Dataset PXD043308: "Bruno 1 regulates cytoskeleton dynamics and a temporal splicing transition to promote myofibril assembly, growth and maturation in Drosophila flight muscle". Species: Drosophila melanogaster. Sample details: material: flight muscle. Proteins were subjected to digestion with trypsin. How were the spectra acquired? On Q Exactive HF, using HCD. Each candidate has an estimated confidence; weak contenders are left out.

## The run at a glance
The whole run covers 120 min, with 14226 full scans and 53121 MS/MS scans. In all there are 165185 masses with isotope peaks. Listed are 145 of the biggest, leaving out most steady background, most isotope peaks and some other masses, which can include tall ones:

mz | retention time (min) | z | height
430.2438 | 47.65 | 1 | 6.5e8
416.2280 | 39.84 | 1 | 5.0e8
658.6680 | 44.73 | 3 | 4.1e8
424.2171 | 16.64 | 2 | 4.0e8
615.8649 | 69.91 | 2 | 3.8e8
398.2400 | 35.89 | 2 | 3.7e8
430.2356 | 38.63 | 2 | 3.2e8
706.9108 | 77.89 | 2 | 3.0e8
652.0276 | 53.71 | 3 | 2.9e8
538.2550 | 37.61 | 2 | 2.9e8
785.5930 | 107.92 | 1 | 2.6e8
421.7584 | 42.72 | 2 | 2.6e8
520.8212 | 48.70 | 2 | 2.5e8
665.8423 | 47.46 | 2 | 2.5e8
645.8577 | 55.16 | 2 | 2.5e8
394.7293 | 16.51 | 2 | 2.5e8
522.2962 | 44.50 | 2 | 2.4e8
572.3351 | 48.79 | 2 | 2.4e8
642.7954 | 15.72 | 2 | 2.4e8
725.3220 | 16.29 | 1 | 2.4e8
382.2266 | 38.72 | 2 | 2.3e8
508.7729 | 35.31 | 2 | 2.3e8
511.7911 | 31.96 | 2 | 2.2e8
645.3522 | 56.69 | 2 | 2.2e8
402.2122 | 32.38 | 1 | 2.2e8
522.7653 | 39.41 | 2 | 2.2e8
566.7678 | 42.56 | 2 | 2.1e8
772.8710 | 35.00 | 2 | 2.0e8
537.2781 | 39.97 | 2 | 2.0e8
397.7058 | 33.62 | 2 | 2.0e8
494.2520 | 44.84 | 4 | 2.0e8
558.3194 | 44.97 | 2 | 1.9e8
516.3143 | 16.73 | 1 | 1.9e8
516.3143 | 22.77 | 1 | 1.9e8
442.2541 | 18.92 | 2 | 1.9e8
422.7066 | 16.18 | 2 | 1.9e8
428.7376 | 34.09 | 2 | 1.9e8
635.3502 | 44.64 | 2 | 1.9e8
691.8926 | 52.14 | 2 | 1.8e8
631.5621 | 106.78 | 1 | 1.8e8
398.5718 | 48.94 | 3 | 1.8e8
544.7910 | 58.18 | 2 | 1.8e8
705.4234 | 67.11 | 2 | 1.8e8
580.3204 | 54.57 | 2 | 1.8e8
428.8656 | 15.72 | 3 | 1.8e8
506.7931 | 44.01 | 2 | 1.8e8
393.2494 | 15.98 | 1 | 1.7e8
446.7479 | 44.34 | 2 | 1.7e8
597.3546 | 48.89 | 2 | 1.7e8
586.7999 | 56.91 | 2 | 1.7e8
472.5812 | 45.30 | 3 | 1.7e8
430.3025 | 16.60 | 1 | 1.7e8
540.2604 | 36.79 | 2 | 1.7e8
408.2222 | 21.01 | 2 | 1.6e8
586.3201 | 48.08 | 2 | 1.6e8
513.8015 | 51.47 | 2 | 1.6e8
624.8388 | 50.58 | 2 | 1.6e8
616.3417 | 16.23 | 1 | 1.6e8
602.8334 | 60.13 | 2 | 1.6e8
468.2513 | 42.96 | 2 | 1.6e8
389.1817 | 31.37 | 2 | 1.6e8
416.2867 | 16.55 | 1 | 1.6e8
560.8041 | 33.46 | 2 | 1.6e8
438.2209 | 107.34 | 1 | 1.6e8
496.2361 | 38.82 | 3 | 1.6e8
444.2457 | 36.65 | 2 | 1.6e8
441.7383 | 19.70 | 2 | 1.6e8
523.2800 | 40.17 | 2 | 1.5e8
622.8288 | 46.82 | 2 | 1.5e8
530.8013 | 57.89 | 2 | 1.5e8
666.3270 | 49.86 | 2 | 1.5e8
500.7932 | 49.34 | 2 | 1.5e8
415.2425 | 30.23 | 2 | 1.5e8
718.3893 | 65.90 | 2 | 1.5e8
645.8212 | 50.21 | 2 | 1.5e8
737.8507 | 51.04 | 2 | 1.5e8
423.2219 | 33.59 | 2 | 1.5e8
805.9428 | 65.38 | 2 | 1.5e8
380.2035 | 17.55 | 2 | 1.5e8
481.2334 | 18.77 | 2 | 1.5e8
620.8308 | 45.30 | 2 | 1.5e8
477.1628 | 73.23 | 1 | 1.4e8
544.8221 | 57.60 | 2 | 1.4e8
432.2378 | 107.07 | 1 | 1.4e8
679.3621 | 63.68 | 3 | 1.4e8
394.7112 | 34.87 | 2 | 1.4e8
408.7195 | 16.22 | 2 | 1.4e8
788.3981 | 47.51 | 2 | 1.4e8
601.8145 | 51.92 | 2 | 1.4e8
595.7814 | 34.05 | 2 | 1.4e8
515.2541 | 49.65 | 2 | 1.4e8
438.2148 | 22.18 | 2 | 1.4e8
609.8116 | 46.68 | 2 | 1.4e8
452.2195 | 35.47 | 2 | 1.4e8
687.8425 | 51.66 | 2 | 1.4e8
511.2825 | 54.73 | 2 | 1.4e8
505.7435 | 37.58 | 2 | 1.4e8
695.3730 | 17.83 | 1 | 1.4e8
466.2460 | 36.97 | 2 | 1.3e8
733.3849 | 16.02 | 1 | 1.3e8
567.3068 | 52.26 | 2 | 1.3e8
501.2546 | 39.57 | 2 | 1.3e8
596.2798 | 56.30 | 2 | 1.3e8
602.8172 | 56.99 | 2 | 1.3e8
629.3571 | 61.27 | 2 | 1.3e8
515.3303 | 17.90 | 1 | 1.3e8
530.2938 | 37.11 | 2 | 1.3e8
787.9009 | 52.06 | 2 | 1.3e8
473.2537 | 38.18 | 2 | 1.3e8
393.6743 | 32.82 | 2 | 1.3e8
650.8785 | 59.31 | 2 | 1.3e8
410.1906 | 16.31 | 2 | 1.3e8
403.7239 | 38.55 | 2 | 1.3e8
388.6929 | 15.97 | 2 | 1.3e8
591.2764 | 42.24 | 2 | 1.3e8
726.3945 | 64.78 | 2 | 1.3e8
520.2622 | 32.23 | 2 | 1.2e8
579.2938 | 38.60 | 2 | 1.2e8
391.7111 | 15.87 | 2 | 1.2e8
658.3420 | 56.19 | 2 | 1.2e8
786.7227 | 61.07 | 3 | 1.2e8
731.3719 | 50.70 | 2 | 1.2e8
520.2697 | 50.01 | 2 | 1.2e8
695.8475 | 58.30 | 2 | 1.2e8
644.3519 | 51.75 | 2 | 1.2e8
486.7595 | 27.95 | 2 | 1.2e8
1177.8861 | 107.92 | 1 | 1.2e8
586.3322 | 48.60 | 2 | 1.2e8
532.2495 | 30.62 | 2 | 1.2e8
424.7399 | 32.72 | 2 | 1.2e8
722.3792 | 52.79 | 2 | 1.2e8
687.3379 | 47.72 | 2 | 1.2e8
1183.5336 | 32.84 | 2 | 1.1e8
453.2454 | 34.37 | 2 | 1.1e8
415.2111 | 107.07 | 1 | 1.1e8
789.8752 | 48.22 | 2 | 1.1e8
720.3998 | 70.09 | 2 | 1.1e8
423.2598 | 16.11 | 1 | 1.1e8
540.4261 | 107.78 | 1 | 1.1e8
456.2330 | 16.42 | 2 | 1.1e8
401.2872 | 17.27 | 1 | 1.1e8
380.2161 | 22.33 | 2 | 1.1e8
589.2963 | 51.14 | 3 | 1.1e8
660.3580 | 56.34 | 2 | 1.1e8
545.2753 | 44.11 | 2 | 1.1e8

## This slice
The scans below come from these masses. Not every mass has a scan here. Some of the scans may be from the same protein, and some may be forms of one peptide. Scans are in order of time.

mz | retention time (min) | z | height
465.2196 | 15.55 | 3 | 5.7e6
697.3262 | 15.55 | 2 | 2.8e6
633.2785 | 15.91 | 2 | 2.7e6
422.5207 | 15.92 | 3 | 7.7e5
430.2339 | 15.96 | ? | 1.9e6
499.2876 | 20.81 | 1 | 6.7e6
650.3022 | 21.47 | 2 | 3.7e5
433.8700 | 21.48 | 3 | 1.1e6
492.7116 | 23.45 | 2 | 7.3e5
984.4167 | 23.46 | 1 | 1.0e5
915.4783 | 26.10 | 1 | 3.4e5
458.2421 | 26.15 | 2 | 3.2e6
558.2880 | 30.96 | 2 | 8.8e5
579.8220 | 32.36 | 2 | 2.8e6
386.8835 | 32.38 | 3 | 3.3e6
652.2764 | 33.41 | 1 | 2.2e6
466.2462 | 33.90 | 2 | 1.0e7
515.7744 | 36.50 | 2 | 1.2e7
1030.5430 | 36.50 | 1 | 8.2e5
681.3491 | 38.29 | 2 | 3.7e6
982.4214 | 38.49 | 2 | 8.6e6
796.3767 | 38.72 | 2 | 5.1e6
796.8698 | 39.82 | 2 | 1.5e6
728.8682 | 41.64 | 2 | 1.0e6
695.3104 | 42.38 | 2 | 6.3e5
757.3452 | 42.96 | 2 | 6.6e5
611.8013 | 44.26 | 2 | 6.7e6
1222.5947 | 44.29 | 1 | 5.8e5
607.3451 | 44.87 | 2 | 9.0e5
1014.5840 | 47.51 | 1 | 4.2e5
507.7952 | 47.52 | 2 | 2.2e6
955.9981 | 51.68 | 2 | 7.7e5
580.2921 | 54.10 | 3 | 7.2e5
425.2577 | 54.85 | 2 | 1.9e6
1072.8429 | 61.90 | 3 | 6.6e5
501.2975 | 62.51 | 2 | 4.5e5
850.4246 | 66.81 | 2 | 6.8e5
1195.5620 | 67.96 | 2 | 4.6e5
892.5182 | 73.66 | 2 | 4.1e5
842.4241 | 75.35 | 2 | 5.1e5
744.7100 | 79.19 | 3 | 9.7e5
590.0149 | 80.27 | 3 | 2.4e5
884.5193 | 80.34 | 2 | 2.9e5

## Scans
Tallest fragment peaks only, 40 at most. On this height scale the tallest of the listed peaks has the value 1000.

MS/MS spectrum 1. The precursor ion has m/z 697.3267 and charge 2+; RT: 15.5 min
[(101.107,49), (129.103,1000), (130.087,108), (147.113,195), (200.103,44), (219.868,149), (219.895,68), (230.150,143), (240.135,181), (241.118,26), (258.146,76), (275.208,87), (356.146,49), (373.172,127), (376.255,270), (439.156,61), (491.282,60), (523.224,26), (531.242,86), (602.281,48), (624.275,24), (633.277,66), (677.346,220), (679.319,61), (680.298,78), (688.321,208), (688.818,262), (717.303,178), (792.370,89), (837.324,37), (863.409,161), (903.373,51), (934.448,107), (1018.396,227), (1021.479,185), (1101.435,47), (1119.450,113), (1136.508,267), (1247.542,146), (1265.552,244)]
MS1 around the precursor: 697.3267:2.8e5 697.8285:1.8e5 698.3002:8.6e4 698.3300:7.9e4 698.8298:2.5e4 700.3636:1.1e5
Peak annotations: y1 147.113 | y2 275.208 | y3 376.255 | y4 491.282 | y6 677.346 | y7 792.370 | y8 863.409 | y9 934.448 | y10 1021.479 | y11 1136.508 | y12 1265.552 | y12++ 633.277 | b2 258.146 | b3 373.172 | b5 531.242 | b6 602.281 | b7 717.303 | b9 903.373 | b10 1018.396 | b11 1119.450 | b12 1247.542 | b12++ 624.275 | y1-H2O 129.103 | y1-NH3 130.087 | b2-H2O 240.135 | b2-NH3 241.118 | b3-NH3 356.146 | b11-H2O 1101.435 | a1 101.107 | a2 230.150 | parent-H2O++ 688.321 | parent-NH3++ 688.818
Call: KEDSAADGEDTKK
Reliability: 99%
Source protein: Anon1A4 (Df31, O16043)

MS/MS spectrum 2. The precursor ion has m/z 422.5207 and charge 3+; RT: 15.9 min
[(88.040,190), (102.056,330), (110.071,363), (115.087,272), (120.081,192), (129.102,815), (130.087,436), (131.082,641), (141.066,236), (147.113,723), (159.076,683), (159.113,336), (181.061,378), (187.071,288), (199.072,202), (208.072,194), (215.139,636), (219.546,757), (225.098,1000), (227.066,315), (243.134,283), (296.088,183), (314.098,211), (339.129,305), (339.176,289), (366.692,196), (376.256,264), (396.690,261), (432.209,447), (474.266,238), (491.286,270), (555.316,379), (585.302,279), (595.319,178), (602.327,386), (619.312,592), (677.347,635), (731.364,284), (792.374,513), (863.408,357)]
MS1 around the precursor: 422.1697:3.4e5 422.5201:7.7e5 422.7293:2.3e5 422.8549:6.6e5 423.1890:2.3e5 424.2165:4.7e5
Compared with scan 1, the neutral mass is about 128.10 Da lighter. The peaks in common include that scan's y1, y3, y4, y6, y7 and y8.
Peak annotations: y1 147.113 | y3 376.256 | y4 491.286 | y6 677.347 | y6++ 339.176 | y7 792.374 | y7++ 396.690 | y8 863.408 | y8++ 432.209 | y1-H2O 129.102 | y1-NH3 130.087 | b2-H2O 227.066 | b3-H2O 314.098 | a1 102.056 | imm. D 88.040
Call: EDSAADGEDTKK
Reliability: 99%
Source protein: Anon1A4 (Df31, O16043)

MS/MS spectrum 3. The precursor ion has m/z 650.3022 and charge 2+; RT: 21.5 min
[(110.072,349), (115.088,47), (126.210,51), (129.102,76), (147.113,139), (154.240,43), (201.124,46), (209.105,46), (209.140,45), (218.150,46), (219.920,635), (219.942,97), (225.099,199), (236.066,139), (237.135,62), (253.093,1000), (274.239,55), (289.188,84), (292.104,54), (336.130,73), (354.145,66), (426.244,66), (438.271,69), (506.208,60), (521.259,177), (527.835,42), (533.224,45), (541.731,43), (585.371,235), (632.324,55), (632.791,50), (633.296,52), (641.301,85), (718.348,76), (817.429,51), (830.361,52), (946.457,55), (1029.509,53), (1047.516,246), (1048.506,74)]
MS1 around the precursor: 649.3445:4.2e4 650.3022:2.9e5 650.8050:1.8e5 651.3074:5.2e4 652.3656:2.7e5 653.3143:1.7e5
Peak annotations: y1 147.113 | y2 218.150 | y3 289.188 | y4 426.244 | y6 718.348 | y7 817.429 | y8 946.457 | y9 1047.516 | b2 253.093 | b3 354.145 | b8++ 506.208 | b9++ 541.731 | y1-H2O 129.102 | y2-NH3 201.124 | y9-H2O 1029.509 | b3-H2O 336.130 | a2 225.099 | parent-H2O++ 641.301 | internal HA 209.105 | imm. H 110.072
Call: DHTEVEYHAAK
Reliability: 99%
Source protein: GM09977p (anon-WO0172774.138, Q9VSC5)

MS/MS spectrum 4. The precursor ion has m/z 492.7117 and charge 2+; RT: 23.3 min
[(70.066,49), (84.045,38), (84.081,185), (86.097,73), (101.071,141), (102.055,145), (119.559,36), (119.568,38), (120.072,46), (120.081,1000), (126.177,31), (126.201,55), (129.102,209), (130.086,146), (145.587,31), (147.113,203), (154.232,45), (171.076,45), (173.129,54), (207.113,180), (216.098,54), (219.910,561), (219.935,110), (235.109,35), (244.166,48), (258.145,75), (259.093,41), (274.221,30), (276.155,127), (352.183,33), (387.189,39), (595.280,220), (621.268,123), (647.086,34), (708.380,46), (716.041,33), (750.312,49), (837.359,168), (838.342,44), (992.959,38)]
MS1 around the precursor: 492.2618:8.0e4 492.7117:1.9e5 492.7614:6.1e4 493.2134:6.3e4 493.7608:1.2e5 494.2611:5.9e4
Peak annotations: y1 147.113 | y2 276.155 | y5 621.268 | y6 750.312 | y7 837.359 | b2 235.109 | y1-H2O 129.102 | y1-NH3 130.086 | y2-H2O 258.145 | y3-H2O 387.189 | a2 207.113 | internal EE 259.093 | imm. E-H2O 84.045 | imm. K-NH3 84.081 | imm. E 102.055 | imm. F 120.081
Call: FSESEEEK
Reliability: 99%
Source protein: GM09977p (anon-WO0172774.138, Q9VSC5)

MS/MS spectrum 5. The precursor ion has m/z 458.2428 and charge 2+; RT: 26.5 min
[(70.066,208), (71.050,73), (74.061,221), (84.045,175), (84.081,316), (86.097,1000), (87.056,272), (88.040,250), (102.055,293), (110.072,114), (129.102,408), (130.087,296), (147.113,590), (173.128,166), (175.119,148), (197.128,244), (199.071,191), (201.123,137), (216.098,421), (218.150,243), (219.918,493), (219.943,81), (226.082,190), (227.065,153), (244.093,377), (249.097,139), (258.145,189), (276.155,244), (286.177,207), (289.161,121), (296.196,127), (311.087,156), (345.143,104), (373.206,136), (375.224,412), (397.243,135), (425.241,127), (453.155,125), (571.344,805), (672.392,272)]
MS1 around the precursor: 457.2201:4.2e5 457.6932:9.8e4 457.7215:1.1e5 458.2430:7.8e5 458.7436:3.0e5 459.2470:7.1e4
Peak annotations: y1 147.113 | y2 276.155 | y3 375.224 | y5 571.344 | y5++ 286.177 | y6 672.392 | b2 244.093 | b3 345.143 | y1-H2O 129.102 | y1-NH3 130.087 | y2-H2O 258.145 | b2-H2O 226.082 | b2-NH3 227.065 | a1 87.056 | a2 216.098 | internal PV 197.128 | internal PVV 296.196 | internal TPVV 397.243 | internal PVVE 425.241 | imm. P 70.066 | imm. T 74.061 | imm. E-H2O 84.045 | imm. K-NH3 84.081 | imm. E 102.055
Call: NETPVVEK
Reliability: 99%
Source protein: Anon1A4 (Df31, O16043)

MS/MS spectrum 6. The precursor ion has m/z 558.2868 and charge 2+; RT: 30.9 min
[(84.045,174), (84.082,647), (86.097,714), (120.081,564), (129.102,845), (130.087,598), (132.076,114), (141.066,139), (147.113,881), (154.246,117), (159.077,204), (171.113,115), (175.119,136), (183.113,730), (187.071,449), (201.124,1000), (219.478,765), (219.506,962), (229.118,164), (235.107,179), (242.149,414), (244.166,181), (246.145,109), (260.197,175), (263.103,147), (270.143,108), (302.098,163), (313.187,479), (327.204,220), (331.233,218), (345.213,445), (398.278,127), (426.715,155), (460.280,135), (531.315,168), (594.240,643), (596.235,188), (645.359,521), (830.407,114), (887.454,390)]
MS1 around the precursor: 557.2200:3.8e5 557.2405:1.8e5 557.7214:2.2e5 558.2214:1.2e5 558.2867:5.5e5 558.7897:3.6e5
Peak annotations: y1 147.113 | y2 260.197 | y3 331.233 | y4 460.280 | y5 531.315 | y6 645.359 | y8 887.454 | b2 229.118 | y1-H2O 129.102 | y1-NH3 130.087 | a2 201.124 | imm. E-H2O 84.045 | imm. K-NH3 84.082 | imm. L/I 86.097
Call: EVNQNAEALK
Reliability: 99%
Source protein: V-type proton ATPase subunit a (Vha100-1, Q9XZ10)

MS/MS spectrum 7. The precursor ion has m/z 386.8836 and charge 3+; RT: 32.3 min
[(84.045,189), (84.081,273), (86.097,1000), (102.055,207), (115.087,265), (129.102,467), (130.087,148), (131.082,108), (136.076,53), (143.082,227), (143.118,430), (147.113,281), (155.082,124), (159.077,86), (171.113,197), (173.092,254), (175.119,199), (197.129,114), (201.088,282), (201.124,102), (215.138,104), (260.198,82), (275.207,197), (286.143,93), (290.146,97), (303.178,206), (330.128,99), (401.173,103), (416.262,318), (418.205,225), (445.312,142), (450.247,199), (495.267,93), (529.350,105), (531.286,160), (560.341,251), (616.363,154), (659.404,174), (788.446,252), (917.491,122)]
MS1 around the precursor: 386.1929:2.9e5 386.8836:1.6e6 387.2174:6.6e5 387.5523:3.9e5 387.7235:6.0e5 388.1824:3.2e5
Peak annotations: y1 147.113 | y2 275.207 | y4 445.312 | y5 560.341 | y6 659.404 | y7 788.446 | y8 917.491 | b2 171.113 | y1-H2O 129.102 | y1-NH3 130.087 | y8-H2O++ 450.247 | a2 143.118 | internal AEE 330.128 | imm. E-H2O 84.045 | imm. K-NH3 84.081 | imm. E 102.055
Call: VAAEEVDAVKK
Reliability: 99%
Source protein: Anon1A4 (Df31, O16043)

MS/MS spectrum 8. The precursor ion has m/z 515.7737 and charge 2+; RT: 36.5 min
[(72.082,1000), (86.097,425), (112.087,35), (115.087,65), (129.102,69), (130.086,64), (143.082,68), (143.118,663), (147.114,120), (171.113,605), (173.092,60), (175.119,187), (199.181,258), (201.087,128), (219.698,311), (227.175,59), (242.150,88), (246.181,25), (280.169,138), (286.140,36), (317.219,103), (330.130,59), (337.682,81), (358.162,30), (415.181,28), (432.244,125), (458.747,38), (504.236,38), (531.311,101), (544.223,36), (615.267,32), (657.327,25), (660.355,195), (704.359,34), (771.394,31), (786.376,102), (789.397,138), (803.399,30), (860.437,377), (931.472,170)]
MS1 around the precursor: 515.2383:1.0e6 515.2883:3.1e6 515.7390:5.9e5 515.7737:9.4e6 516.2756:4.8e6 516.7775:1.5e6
Against scan 7, this peptide measures about 128.10 Da lighter. The peaks in common include scan 7's b2 and y1. Moved by the same mass: scan 7's y4 to 317.219 (y3 here), y5 to 432.244 (y4 here), y6 to 531.311 (y5 here), y7 to 660.355 (y6 here), y8 to 789.397 (y7 here).
Peak annotations: y1 147.114 | y2 246.181 | y3 317.219 | y4 432.244 | y5 531.311 | y6 660.355 | y7 789.397 | y8 860.437 | y9 931.472 | b2 171.113 | b3 242.150 | y1-H2O 129.102 | y1-NH3 130.086 | y7-H2O 771.394 | a2 143.118 | internal AA-CO 115.087 | internal AA 143.082 | internal AE-CO 173.092 | internal AE 201.087 | internal VDA 286.140 | internal AEE 330.130 | internal EEV 358.162 | internal EVDA 415.181 | imm. V 72.082
Call: VAAEEVDAVK
Reliability: 99%
Source protein: Anon1A4 (Df31, O16043)

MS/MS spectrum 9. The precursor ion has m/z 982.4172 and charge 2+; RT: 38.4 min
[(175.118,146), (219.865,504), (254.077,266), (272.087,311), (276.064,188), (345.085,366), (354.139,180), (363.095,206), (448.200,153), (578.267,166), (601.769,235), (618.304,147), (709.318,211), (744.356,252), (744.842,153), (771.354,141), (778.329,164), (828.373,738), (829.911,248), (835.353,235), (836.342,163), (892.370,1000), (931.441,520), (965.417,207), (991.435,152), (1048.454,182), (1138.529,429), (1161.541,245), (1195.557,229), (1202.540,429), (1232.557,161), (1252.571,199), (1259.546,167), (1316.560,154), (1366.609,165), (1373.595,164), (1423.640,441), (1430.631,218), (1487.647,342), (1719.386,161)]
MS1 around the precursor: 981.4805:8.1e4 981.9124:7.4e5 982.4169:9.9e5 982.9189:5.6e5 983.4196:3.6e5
Peak annotations: y4 448.200 | y6 618.304 | y9 931.441 | y11 1161.541 | y12 1232.557 | b4-H2O 354.139
Call: ENGAADSSATEPTDAVDGEK
Reliability: 90%
Source protein: Anon1A4 (Df31, O16043)
Looks chimeric with: DC[Carbamidomethyl]SLGGGGGPGGVGGGGGGGGGGM[Oxidation]R (2+, m/z 981.91): y1 175.118 | b2 276.064 | b3 363.095 | y12 892.370 | y13 991.435 | y14 1048.454 | y17 1259.546 | y18 1316.560 | y19 1373.595

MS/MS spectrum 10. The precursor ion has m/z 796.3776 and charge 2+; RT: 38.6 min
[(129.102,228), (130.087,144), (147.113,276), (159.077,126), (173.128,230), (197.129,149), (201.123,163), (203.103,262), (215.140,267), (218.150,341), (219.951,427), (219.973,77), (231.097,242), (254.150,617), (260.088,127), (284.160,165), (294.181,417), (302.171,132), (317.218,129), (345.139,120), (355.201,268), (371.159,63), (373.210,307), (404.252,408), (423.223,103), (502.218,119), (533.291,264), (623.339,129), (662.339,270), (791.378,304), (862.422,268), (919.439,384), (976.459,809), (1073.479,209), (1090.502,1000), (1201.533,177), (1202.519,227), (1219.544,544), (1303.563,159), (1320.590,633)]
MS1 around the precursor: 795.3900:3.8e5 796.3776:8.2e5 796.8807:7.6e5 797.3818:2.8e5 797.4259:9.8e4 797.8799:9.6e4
Peak annotations: y1 147.113 | y2 218.150 | y3 317.218 | y4 404.252 | y5 533.291 | y6 662.339 | y7 791.378 | y8 862.422 | y9 919.439 | y10 976.459 | y11 1090.502 | y12 1219.544 | y13 1320.590 | b2 159.077 | b4 373.210 | y1-H2O 129.102 | y1-NH3 130.087 | y2-NH3 201.123 | y11-NH3 1073.479 | y12-H2O 1201.533 | y12-NH3 1202.519 | y13-NH3 1303.563 | b3-H2O 254.150 | b4-H2O 355.201 | internal IT-H2O 197.129 | internal TE-CO 203.103 | internal IT 215.140 | internal TE 231.097 | internal SIT-H2O 284.160 | internal SIT 302.171 | internal TEN 345.139
Call: ASITENGGAEEESVAK
Reliability: 99%
Source protein: Anon1A4 (Df31, O16043)

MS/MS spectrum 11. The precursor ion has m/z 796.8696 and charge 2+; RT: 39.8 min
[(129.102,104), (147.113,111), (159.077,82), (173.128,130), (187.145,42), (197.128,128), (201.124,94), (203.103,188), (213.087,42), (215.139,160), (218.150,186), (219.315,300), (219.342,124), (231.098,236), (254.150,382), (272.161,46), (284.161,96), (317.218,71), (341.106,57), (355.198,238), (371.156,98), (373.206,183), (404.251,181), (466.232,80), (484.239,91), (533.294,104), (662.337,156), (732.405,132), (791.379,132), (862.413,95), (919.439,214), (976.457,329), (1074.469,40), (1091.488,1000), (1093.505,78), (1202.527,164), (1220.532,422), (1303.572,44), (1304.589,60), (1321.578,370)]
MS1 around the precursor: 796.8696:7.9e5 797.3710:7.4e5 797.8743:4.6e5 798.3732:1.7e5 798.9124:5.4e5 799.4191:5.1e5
Compared with scan 10, this peptide measures about 0.98 Da heavier. Recurring here: scan 10's y3, y4, y5, y6, y7, y8, y9 and y10. Moved by the same mass: that scan's y11 to 1091.488, y12 to 1220.532, y13 to 1321.578.
Peak annotations: y1 147.113 | y2 218.150 | y3 317.218 | y4 404.251 | y5 533.294 | y6 662.337 | y7 791.379 | y8 862.413 | y9 919.439 | y10 976.457 | y11 1091.488 | y12 1220.532 | y13 1321.578 | b2 159.077 | b3 272.161 | b4 373.206 | y1-H2O 129.102 | y2-NH3 201.124 | y11-NH3 1074.469 | y12-H2O 1202.527 | y13-H2O 1303.572 | b3-H2O 254.150 | b4-H2O 355.198 | b5-H2O 484.239 | internal IT-CO 187.145 | internal IT-H2O 197.128 | internal TE-CO 203.103 | internal TE-H2O 213.087 | internal IT 215.139 | internal TE 231.098
Call: ASITEN[Deamidated]GGAEEESVAK
Reliability: 99%
Source protein: Anon1A4 (Df31, O16043)

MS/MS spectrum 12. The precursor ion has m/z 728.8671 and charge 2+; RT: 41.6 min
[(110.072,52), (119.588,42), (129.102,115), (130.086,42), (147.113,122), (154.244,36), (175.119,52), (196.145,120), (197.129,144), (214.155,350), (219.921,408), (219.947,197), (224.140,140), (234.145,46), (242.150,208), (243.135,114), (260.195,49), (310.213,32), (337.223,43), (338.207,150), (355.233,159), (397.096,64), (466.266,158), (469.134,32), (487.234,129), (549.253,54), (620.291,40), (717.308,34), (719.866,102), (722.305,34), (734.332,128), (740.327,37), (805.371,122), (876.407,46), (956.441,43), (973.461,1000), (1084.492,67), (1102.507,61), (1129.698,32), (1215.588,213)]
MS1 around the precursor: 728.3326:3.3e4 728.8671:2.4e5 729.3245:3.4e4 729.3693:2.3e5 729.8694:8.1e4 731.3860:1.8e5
Peak annotations: y1 147.113 | y2 234.145 | y5 549.253 | y6 620.291 | y7 734.332 | y8 805.371 | y9 876.407 | y10 973.461 | y10++ 487.234 | y11 1102.507 | y12 1215.588 | b2 242.150 | b3 355.233 | y1-H2O 129.102 | y1-NH3 130.086 | y7-NH3 717.308 | y10-NH3 956.441 | y11-H2O 1084.492 | b2-H2O 224.140 | b3-H2O 337.223 | b3-NH3 338.207 | b4-H2O 466.266 | a2 214.155 | parent-H2O++ 719.866 | internal LE 243.135
Call: QLLEPAANAGEESK
Reliability: 99%
Source protein: LD45607p (CG31879, Q7KTG0)

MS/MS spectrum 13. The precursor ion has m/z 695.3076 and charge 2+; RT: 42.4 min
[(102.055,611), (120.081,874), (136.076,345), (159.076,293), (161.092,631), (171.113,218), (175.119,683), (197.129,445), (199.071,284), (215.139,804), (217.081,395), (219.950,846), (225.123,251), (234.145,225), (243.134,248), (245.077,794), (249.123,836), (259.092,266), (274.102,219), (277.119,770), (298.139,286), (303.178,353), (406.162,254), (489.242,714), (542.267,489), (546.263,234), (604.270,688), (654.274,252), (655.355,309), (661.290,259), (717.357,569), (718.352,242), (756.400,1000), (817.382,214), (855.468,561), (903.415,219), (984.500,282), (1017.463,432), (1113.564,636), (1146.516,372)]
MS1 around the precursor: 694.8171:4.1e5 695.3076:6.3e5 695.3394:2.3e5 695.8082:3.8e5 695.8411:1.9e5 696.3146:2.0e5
Peak annotations: y2 161.092 | b2 245.077 | a2 217.081 | imm. E 102.055
Call: DEVQNGAEASEVAA
Reliability: 60%
Not ruled out: another sequence or form, 40%
Source protein: Anon1A4 (Df31, O16043), if the peptide is right
Looks chimeric with: FEEEVTITHER (2+, m/z 695.34): y1 175.119 | b2 277.119 | b3 406.162 | y4 542.267 | y5 655.355 | y6 756.400 | y7 855.468

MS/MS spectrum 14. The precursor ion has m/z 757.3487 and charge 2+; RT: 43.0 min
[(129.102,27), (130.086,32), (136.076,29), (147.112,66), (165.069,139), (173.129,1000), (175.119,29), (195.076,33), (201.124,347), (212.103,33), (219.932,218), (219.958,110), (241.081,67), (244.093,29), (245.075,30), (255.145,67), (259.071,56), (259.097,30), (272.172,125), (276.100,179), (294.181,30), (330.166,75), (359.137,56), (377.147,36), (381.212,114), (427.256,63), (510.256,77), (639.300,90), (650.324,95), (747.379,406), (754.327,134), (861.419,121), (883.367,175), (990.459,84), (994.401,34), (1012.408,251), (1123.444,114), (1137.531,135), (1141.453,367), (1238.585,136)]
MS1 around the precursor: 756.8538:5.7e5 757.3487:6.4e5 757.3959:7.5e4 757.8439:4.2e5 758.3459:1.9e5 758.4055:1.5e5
Peak annotations: y1 175.119 | y5 650.324 | y6 747.379 | y7 861.419 | y8 990.459 | y9 1137.531 | y10 1238.585 | b2 276.100 | b3 377.147 | b2-CH4SO 212.103 | b2-NH3 259.071 | b3-H2O 359.137 | imm. Y 136.076
Call: M[Oxidation]QTFENPPTYNR
Reliability: 90%
Source protein: V-type proton ATPase subunit a (Vha100-1, Q9XZ10)

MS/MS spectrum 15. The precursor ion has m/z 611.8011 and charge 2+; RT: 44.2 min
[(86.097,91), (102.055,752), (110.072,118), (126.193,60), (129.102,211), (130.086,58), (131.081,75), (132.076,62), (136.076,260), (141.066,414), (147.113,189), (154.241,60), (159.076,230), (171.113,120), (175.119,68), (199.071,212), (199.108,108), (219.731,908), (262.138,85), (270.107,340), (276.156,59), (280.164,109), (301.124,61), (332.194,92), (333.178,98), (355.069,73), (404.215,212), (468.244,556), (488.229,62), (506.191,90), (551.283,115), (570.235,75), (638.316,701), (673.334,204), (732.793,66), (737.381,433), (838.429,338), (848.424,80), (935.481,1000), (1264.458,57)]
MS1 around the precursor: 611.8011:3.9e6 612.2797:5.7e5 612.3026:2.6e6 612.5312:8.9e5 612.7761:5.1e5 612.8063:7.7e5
Peak annotations: y1 147.113 | y2 262.138 | y3 333.178 | y4 404.215 | y5 551.283 | y6 638.316 | y7 737.381 | y8 838.429 | y9 935.481 | y9++ 468.244 | b2 159.076 | y1-H2O 129.102 | y1-NH3 130.086 | b2-H2O 141.066 | b3-H2O 270.107 | a2 131.081 | internal PT-CO 171.113 | internal PT 199.108 | imm. E 102.055
Call: ASEPTVSFAADK
Reliability: 99%
Source protein: Anon1A4 (Df31, O16043)

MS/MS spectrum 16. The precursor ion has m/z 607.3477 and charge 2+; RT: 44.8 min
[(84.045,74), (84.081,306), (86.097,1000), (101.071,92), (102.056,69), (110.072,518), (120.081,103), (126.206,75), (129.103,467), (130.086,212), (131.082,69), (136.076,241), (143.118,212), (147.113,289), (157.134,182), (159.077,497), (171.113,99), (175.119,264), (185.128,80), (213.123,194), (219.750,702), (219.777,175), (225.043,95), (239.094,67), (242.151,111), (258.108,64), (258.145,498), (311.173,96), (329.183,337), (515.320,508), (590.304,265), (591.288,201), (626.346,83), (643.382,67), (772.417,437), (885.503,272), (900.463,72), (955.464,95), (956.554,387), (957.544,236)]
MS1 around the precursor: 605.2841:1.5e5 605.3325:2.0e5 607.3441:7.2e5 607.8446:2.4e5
Peak annotations: y1 147.113 | y5 515.320 | y6 643.382 | y7 772.417 | y8 885.503 | y9 956.554 | b2 159.077 | b3 258.145 | b4 329.183 | y1-H2O 129.103 | y1-NH3 130.086 | y6-NH3 626.346 | b4-H2O 311.173 | a2 131.082 | internal AV-CO 143.118 | internal AI-CO 157.134 | internal AV 171.113 | internal AI 185.128 | internal AVA 242.151 | internal EQ 258.108 | imm. E-H2O 84.045 | imm. K-NH3 84.081 | imm. L/I 86.097 | imm. Q 101.071 | imm. E 102.056
Call: SAVAIEQPSIAK
Reliability: 90%
Source protein: LD45607p (CG31879, Q7KTG0)

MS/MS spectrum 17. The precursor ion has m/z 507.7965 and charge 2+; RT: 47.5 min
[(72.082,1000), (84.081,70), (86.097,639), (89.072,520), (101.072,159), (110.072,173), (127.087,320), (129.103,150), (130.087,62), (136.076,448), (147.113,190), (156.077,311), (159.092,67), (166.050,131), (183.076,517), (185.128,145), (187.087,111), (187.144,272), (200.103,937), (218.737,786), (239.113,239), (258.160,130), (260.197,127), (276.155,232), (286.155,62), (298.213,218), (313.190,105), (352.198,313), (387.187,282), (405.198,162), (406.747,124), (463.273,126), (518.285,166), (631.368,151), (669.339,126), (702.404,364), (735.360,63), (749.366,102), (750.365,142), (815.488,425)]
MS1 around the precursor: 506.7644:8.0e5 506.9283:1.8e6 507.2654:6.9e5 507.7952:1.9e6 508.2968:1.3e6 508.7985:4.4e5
Peak annotations: y1 147.113 | y2 276.155 | y3 405.198 | y4 518.285 | y5 631.368 | y6 702.404 | y7 815.488 | b2 200.103 | b3 313.190 | y1-H2O 129.103 | y1-NH3 130.087 | y3-H2O 387.187 | y8-H2O++ 463.273 | b2-NH3 183.076 | internal LA 185.128 | internal LAL 298.213 | imm. K-NH3 84.081 | imm. L/I 86.097 | imm. Q 101.072
Call: AQLALIEEK
Reliability: 99%
Source protein: GM09977p (anon-WO0172774.138, Q9VSC5)

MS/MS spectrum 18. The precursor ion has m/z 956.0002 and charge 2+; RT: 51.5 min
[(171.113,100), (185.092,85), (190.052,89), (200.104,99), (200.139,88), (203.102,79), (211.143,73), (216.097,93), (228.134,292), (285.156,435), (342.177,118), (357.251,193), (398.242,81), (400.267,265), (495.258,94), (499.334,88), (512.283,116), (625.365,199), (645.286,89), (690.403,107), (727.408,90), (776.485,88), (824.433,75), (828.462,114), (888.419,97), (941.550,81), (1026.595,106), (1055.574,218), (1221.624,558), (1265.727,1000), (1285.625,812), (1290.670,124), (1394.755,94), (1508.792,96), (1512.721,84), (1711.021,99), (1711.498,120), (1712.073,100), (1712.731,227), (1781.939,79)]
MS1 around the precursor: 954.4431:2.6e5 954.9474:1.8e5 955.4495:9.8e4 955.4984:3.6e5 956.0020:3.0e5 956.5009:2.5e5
Peak annotations: y3 357.251 | y7 727.408 | y8 828.462 | y9 941.550 | y10 1055.574 | y12 1265.727 | y13 1394.755 | y14 1508.792 | b2 203.102 | b6 645.286 | b2-H2O 185.092
Call: TTAQNEPINLTNANAPIK at M+1
Reliability: 98%
Source protein: Plexin A, isoform A (PlexA, Q9V491)

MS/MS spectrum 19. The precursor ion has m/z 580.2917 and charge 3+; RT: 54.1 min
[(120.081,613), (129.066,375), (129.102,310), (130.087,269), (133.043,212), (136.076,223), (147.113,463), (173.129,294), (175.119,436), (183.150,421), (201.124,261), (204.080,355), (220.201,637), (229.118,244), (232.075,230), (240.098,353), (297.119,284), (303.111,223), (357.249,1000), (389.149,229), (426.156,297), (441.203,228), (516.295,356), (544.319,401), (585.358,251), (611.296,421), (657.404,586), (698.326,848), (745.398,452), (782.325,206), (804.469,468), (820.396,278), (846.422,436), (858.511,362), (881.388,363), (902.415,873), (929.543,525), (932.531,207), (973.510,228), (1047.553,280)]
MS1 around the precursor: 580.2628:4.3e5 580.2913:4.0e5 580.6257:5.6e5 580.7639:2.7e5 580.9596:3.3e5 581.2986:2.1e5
Peak annotations: none made
Call: unidentified

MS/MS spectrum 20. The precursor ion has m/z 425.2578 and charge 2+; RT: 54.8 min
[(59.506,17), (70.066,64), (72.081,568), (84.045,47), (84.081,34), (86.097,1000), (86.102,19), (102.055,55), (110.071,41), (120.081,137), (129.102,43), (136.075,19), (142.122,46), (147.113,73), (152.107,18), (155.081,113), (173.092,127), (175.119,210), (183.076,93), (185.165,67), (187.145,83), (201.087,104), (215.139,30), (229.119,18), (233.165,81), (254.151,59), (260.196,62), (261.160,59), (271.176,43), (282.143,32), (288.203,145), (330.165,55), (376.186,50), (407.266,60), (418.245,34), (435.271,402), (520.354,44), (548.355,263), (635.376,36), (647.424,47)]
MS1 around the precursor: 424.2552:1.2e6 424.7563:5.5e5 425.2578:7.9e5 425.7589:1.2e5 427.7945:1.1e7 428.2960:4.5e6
Peak annotations: y1 147.113 | y2 260.196 | y3 407.266 | y4 520.354 | y5 635.376 | b2 215.139 | b3 330.165 | y1-H2O 129.102 | a2 187.145 | internal DIF 376.186 | imm. K-NH3 84.081 | imm. L/I 86.097 | imm. F 120.081
Call: LTDIFLK
Reliability: 95%
Source protein: LD07294p (Tap42, Q9VJZ5)

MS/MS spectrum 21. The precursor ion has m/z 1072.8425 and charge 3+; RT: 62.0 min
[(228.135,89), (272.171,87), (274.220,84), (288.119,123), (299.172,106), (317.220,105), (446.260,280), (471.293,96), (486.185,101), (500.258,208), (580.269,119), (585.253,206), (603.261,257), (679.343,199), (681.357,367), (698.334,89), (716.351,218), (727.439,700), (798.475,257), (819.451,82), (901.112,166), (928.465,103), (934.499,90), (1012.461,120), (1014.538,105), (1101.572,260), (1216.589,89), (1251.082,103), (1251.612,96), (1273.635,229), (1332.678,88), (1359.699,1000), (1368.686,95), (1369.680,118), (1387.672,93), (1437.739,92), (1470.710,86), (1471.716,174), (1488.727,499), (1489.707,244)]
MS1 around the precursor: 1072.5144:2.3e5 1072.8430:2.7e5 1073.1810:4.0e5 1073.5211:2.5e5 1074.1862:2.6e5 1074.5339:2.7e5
Peak annotations: y3 317.220 | y4 446.260 | y7 727.439 | y8 798.475 | y10 1014.538 | y11 1101.572 | y12 1216.589 | y13 1273.635 | y14 1387.672 | y15 1488.727 | b6 603.261 | b7 716.351 | y14-H2O 1369.680 | y15-H2O 1470.710 | y15-NH3 1471.716 | b5-H2O 486.185 | b6-H2O 585.253 | b7-H2O 698.334 | internal SEA 288.119
Call: ESSEAVLPAVENGSEEVTNGDSTDAPAIEAVK at M+1
Reliability: 50%
Not ruled out: ESSEAVLPAVEN[Deamidated]GSEEVTNGDSTDAPAIEAVK, 40%
A deamidated peptide is hard to tell from a heavier isotope of the unmodified one.
Source protein: Anon1A4 (Df31, O16043)

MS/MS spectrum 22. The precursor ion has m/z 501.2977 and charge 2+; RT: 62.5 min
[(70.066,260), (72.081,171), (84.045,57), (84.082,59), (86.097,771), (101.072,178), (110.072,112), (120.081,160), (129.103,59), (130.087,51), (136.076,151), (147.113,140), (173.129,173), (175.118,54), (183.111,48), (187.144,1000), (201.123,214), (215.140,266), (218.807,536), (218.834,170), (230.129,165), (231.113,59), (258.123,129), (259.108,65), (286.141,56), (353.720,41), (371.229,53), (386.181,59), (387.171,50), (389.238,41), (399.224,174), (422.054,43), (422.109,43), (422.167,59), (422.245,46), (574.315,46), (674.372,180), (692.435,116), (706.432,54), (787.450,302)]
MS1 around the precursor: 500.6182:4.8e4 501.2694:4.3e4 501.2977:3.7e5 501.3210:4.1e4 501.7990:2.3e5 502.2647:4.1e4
Peak annotations: y1 147.113 | y3 389.238 | y6 674.372 | y7 787.450 | b2 215.140 | y1-H2O 129.103 | y1-NH3 130.087 | y3-H2O 371.229 | a2 187.144 | internal LGD 286.141 | internal LLGD 399.224 | imm. E-H2O 84.045 | imm. K-NH3 84.082 | imm. L/I 86.097
Call: TLLGDLIEK
Reliability: 98%
Source protein: Plexin A, isoform A (PlexA, Q9V491)

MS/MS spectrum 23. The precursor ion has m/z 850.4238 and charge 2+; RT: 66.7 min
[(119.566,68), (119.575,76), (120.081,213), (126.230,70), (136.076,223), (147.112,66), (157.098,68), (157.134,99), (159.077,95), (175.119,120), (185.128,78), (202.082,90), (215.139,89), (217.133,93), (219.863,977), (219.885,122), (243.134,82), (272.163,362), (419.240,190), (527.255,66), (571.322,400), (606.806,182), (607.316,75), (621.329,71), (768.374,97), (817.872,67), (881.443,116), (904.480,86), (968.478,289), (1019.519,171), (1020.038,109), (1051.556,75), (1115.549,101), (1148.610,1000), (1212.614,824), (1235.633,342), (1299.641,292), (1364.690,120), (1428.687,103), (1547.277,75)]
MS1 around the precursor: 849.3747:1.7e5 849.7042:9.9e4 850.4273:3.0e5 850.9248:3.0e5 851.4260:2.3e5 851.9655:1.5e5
Peak annotations: y1 175.119 | y3 419.240 | y5 621.329 | y6 768.374 | y7 881.443 | y8 968.478 | y9 1115.549 | y10 1212.614 | y10++ 606.806 | y11 1299.641 | b2 159.077 | b3 272.163 | b13 1428.687 | y9-CH4SO 1051.556 | y10-CH4SO 1148.610 | y12-CH4SO 1364.690 | imm. F 120.081
Call: TGIESPFSLM[Oxidation]TTFPR
Reliability: 99%
Source protein: GM09977p (anon-WO0172774.138, Q9VSC5)

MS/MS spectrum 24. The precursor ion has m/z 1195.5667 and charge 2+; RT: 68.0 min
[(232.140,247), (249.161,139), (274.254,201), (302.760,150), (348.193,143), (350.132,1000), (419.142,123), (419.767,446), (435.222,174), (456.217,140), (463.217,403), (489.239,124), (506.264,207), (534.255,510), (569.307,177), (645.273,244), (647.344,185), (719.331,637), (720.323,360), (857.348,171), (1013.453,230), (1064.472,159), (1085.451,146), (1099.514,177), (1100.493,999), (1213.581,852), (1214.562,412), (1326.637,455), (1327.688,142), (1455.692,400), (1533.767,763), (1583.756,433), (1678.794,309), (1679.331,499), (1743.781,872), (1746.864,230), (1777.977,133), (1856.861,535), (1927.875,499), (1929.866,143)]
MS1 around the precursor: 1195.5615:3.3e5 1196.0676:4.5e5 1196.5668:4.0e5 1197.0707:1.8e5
Peak annotations: y6 645.273 | y8 857.348 | y9 1013.453 | y10 1100.493 | y11 1213.581 | y12 1326.637 | y13 1455.692 | y14 1583.756 | y15 1743.781 | y16 1856.861 | y17 1927.875 | b3 350.132 | b4 463.217 | b5 534.255 | b6 647.344 | b9 1064.472 | b13 1533.767 | a4 435.222 | internal YIA 348.193 | internal SRPD 456.217
Call: ADYIALC[Carbamidomethyl]QEILSRPDPEAEAE
Reliability: 99%
Source protein: Casein kinase II subunit beta (CkIIbeta, M9NDU6)

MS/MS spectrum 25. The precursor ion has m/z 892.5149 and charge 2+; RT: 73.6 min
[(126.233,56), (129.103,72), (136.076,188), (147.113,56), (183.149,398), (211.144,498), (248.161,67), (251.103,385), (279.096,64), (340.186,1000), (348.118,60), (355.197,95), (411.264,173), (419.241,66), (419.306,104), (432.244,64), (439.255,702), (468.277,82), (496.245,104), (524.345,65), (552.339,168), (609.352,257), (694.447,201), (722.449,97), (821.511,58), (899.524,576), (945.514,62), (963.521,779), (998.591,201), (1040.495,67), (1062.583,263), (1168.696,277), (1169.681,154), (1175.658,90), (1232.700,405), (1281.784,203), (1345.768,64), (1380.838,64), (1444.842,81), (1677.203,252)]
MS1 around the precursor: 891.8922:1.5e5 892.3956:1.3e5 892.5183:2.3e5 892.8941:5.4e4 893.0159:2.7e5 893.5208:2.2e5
Peak annotations: y1 147.113 | y2 248.161 | y4 496.245 | y9 963.521 | y10 1062.583 | y11 1175.658 | y12 1232.700 | y13 1345.768 | y14 1444.842 | b2 211.144 | b3 340.186 | b4 439.255 | b5 552.339 | b6 609.352 | b7 722.449 | b8 821.511 | y1-H2O 129.103 | y4-CH4SO 432.244 | y9-CH4SO 899.524 | y9-H2O 945.514 | y10-CH4SO 998.591 | y12-CH4SO 1168.696 | y13-CH4SO 1281.784 | y14-CH4SO 1380.838 | a2 183.149 | a5 524.345 | a7 694.447 | internal VPSA 355.197 | internal PSAVI 468.277
Call: PLEVLGLVPSAVITM[Oxidation]TK
Reliability: 99%
Source protein: GM09977p (anon-WO0172774.138, Q9VSC5)

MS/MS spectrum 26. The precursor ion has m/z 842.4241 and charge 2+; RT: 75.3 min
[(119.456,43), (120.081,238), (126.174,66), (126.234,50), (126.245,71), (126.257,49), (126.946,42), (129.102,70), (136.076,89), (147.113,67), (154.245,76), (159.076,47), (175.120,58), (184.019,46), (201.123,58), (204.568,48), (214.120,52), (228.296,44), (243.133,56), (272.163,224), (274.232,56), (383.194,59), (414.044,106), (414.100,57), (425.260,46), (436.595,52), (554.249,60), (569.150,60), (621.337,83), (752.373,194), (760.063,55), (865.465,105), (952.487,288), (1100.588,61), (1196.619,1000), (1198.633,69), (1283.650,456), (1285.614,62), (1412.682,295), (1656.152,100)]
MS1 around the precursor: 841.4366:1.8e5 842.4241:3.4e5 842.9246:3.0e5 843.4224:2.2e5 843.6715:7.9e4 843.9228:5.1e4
Relative to scan 23, the neutral mass is about 16.00 Da lighter. Shared peaks include that scan's b2, b3, y1 and y5. Shifted by that mass: that scan's b13 to 1412.682, y6 to 752.373, y8 to 952.487, y10 to 1196.619, y11 to 1283.650.
Peak annotations: y1 175.120 | y5 621.337 | y6 752.373 | y7 865.465 | y8 952.487 | y10 1196.619 | y11 1283.650 | b2 159.076 | b3 272.163 | b13 1412.682 | b4-H2O 383.194 | internal SL 201.123 | internal IE 243.133 | imm. F 120.081
Call: TGIESPFSLMTTFPR
Reliability: 99%
Source protein: GM09977p (anon-WO0172774.138, Q9VSC5)

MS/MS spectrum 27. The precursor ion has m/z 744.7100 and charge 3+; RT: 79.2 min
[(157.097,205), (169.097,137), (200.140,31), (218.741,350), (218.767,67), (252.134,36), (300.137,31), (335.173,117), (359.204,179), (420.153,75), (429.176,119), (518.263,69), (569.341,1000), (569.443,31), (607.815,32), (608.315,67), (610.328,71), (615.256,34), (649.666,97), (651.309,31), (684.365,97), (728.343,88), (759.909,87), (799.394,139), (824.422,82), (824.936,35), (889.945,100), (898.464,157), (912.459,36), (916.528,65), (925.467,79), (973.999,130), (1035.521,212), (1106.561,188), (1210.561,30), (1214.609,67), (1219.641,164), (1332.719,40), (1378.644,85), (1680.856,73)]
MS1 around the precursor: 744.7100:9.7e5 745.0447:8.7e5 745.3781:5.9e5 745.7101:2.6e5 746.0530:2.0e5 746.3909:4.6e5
Peak annotations: y3 359.204 | y5 569.341 | y6 684.365 | y7 799.394 | y8 898.464 | y9 1035.521 | y9++ 518.263 | y10 1106.561 | y11 1219.641 | y11++ 610.328 | y12 1332.719 | y13++ 759.909 | y14++ 824.422 | y15++ 889.945 | y16++ 925.467 | y17++ 973.999 | y17+++ 649.666 | b2 157.097 | internal PA 169.097 | internal PAM 300.137 | internal PAMEW 615.256 | internal PAMEWL 728.343
Call: GVEPAMEWLLAHVDDPIPSR
Reliability: 99%
Source protein: GM09977p (anon-WO0172774.138, Q9VSC5)

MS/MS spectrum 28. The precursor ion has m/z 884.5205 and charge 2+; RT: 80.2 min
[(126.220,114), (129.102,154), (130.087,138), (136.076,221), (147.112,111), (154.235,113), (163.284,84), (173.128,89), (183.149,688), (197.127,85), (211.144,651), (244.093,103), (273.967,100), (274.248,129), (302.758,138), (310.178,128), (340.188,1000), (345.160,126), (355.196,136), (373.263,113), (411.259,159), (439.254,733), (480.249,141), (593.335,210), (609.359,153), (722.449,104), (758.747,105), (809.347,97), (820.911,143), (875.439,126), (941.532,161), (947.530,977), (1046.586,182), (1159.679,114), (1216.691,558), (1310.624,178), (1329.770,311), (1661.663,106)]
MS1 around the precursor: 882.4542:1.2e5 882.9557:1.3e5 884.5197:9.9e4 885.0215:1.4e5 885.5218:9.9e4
Against scan 25, the neutral mass is about 15.99 Da lighter. Shared peaks include that scan's b2, b3, b4, b6, b7 and y1. Moved by the same mass: scan 25's y4 to 480.249, y9 to 947.530, y10 to 1046.586, y11 to 1159.679, y12 to 1216.691.
Peak annotations: y1 147.112 | y4 480.249 | y5 593.335 | y9 947.530 | y10 1046.586 | y11 1159.679 | y12 1216.691 | y13 1329.770 | b2 211.144 | b3 340.188 | b4 439.254 | b6 609.359 | b7 722.449 | y1-H2O 129.102 | y1-NH3 130.087 | a2 183.149 | a4 411.259 | internal VP 197.127 | internal VPSA 355.196
Call: PLEVLGLVPSAVITMTK
Reliability: 99%
Source protein: GM09977p (anon-WO0172774.138, Q9VSC5)

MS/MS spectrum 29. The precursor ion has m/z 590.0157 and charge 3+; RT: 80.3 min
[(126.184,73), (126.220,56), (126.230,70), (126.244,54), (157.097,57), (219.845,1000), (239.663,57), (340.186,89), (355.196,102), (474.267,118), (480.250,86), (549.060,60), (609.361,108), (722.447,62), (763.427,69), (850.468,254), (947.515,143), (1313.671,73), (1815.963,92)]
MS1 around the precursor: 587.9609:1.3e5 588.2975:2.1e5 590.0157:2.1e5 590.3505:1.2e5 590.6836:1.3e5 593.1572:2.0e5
The same neutral mass as scan 28, at another charge and at about the same time. The peaks in common include scan 28's b3, b6, b7, y4 and y9.
Peak annotations: y4 480.250 | y7 763.427 | y8 850.468 | y9 947.515 | y9++ 474.267 | b3 340.186 | b6 609.361 | b7 722.447 | internal VPSA 355.196
Call: PLEVLGLVPSAVITMTK
Reliability: 90%
Source protein: GM09977p (anon-WO0172774.138, Q9VSC5)

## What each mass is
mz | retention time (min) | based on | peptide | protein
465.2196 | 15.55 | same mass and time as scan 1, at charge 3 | KEDSAADGEDTKK | Df31
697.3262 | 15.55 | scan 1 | KEDSAADGEDTKK | Df31
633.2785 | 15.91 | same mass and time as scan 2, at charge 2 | EDSAADGEDTKK | Df31
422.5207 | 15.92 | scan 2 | EDSAADGEDTKK | Df31
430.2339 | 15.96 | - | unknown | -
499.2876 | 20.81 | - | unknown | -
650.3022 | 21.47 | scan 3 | DHTEVEYHAAK | GM09977p (Q9VSC5)
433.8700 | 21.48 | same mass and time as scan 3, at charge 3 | DHTEVEYHAAK | GM09977p (Q9VSC5)
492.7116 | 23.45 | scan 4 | FSESEEEK | GM09977p (Q9VSC5)
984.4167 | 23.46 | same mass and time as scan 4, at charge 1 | FSESEEEK | GM09977p (Q9VSC5)
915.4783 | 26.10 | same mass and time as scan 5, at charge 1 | NETPVVEK | Df31
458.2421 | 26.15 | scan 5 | NETPVVEK | Df31
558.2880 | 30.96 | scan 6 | EVNQNAEALK | Vha100-1
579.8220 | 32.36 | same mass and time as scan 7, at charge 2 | VAAEEVDAVKK | Df31
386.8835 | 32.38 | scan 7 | VAAEEVDAVKK | Df31
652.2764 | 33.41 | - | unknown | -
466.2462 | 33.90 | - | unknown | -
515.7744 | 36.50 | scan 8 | VAAEEVDAVK | Df31
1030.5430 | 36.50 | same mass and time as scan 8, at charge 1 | VAAEEVDAVK | Df31
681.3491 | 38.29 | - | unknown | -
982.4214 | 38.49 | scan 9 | ENGAADSSATEPTDAVDGEK | Df31
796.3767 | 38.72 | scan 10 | ASITENGGAEEESVAK | Df31
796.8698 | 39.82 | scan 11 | ASITEN[Deamidated]GGAEEESVAK | Df31
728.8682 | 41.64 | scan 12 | QLLEPAANAGEESK | LD45607p (Q7KTG0)
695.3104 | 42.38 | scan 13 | DEVQNGAEASEVAA (uncertain) | Df31, if the peptide is right
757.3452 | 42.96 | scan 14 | M[Oxidation]QTFENPPTYNR | Vha100-1
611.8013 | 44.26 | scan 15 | ASEPTVSFAADK | Df31
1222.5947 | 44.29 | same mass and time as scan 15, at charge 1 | ASEPTVSFAADK | Df31
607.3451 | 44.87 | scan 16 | SAVAIEQPSIAK | LD45607p (Q7KTG0)
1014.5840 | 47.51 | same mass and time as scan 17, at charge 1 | AQLALIEEK | GM09977p (Q9VSC5)
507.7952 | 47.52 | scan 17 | AQLALIEEK | GM09977p (Q9VSC5)
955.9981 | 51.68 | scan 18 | TTAQNEPINLTNANAPIK at M+1 | PlexA
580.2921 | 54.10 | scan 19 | unknown | -
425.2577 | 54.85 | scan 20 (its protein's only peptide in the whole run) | LTDIFLK | Tap42 (rests on one peptide)
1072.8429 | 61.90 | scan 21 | ESSEAVLPAVENGSEEVTNGDSTDAPAIEAVK at M+1 (uncertain) | Df31
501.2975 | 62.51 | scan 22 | TLLGDLIEK | PlexA
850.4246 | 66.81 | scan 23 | TGIESPFSLM[Oxidation]TTFPR | GM09977p (Q9VSC5)
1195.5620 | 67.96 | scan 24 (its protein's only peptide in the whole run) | ADYIALC[Carbamidomethyl]QEILSRPDPEAEAE | CkIIbeta (rests on one peptide)
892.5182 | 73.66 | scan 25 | PLEVLGLVPSAVITM[Oxidation]TK | GM09977p (Q9VSC5)
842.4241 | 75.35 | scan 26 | TGIESPFSLMTTFPR | GM09977p (Q9VSC5)
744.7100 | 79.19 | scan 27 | GVEPAMEWLLAHVDDPIPSR | GM09977p (Q9VSC5)
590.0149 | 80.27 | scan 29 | PLEVLGLVPSAVITMTK | GM09977p (Q9VSC5)
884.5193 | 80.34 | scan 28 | PLEVLGLVPSAVITMTK | GM09977p (Q9VSC5)

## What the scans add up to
- Scans 1, 2, 5, 7, 8, 9, 10, 11, 15 and 21: 9 peptides of Anon1A4 (Df31, O16043). These scans cover residues 9-27, 40-87 and 96-140 of its 183 residues. Scan 13 may belong here too.
- Scans 3, 4, 17, 23, 25, 26, 27, 28 and 29: 6 peptides of GM09977p (anon-WO0172774.138, Q9VSC5). These scans cover residues 28-47, 100-110, 116-123, 133-141, 287-301 and 312-328 of its 331 residues.
- Scans 6 and 14: 2 peptides of V-type proton ATPase subunit a (Vha100-1, Q9XZ10). These scans cover residues 110-119 and 380-391 of its 855 residues.
- Scans 12 and 16: 2 peptides of LD45607p (CG31879, Q7KTG0). These scans cover residues 421-432 and 550-563 of its 570 residues.
- Scans 18 and 22: 2 peptides of Plexin A, isoform A (PlexA, Q9V491). These scans cover residues 39-56 and 1446-1454 of its 1945 residues.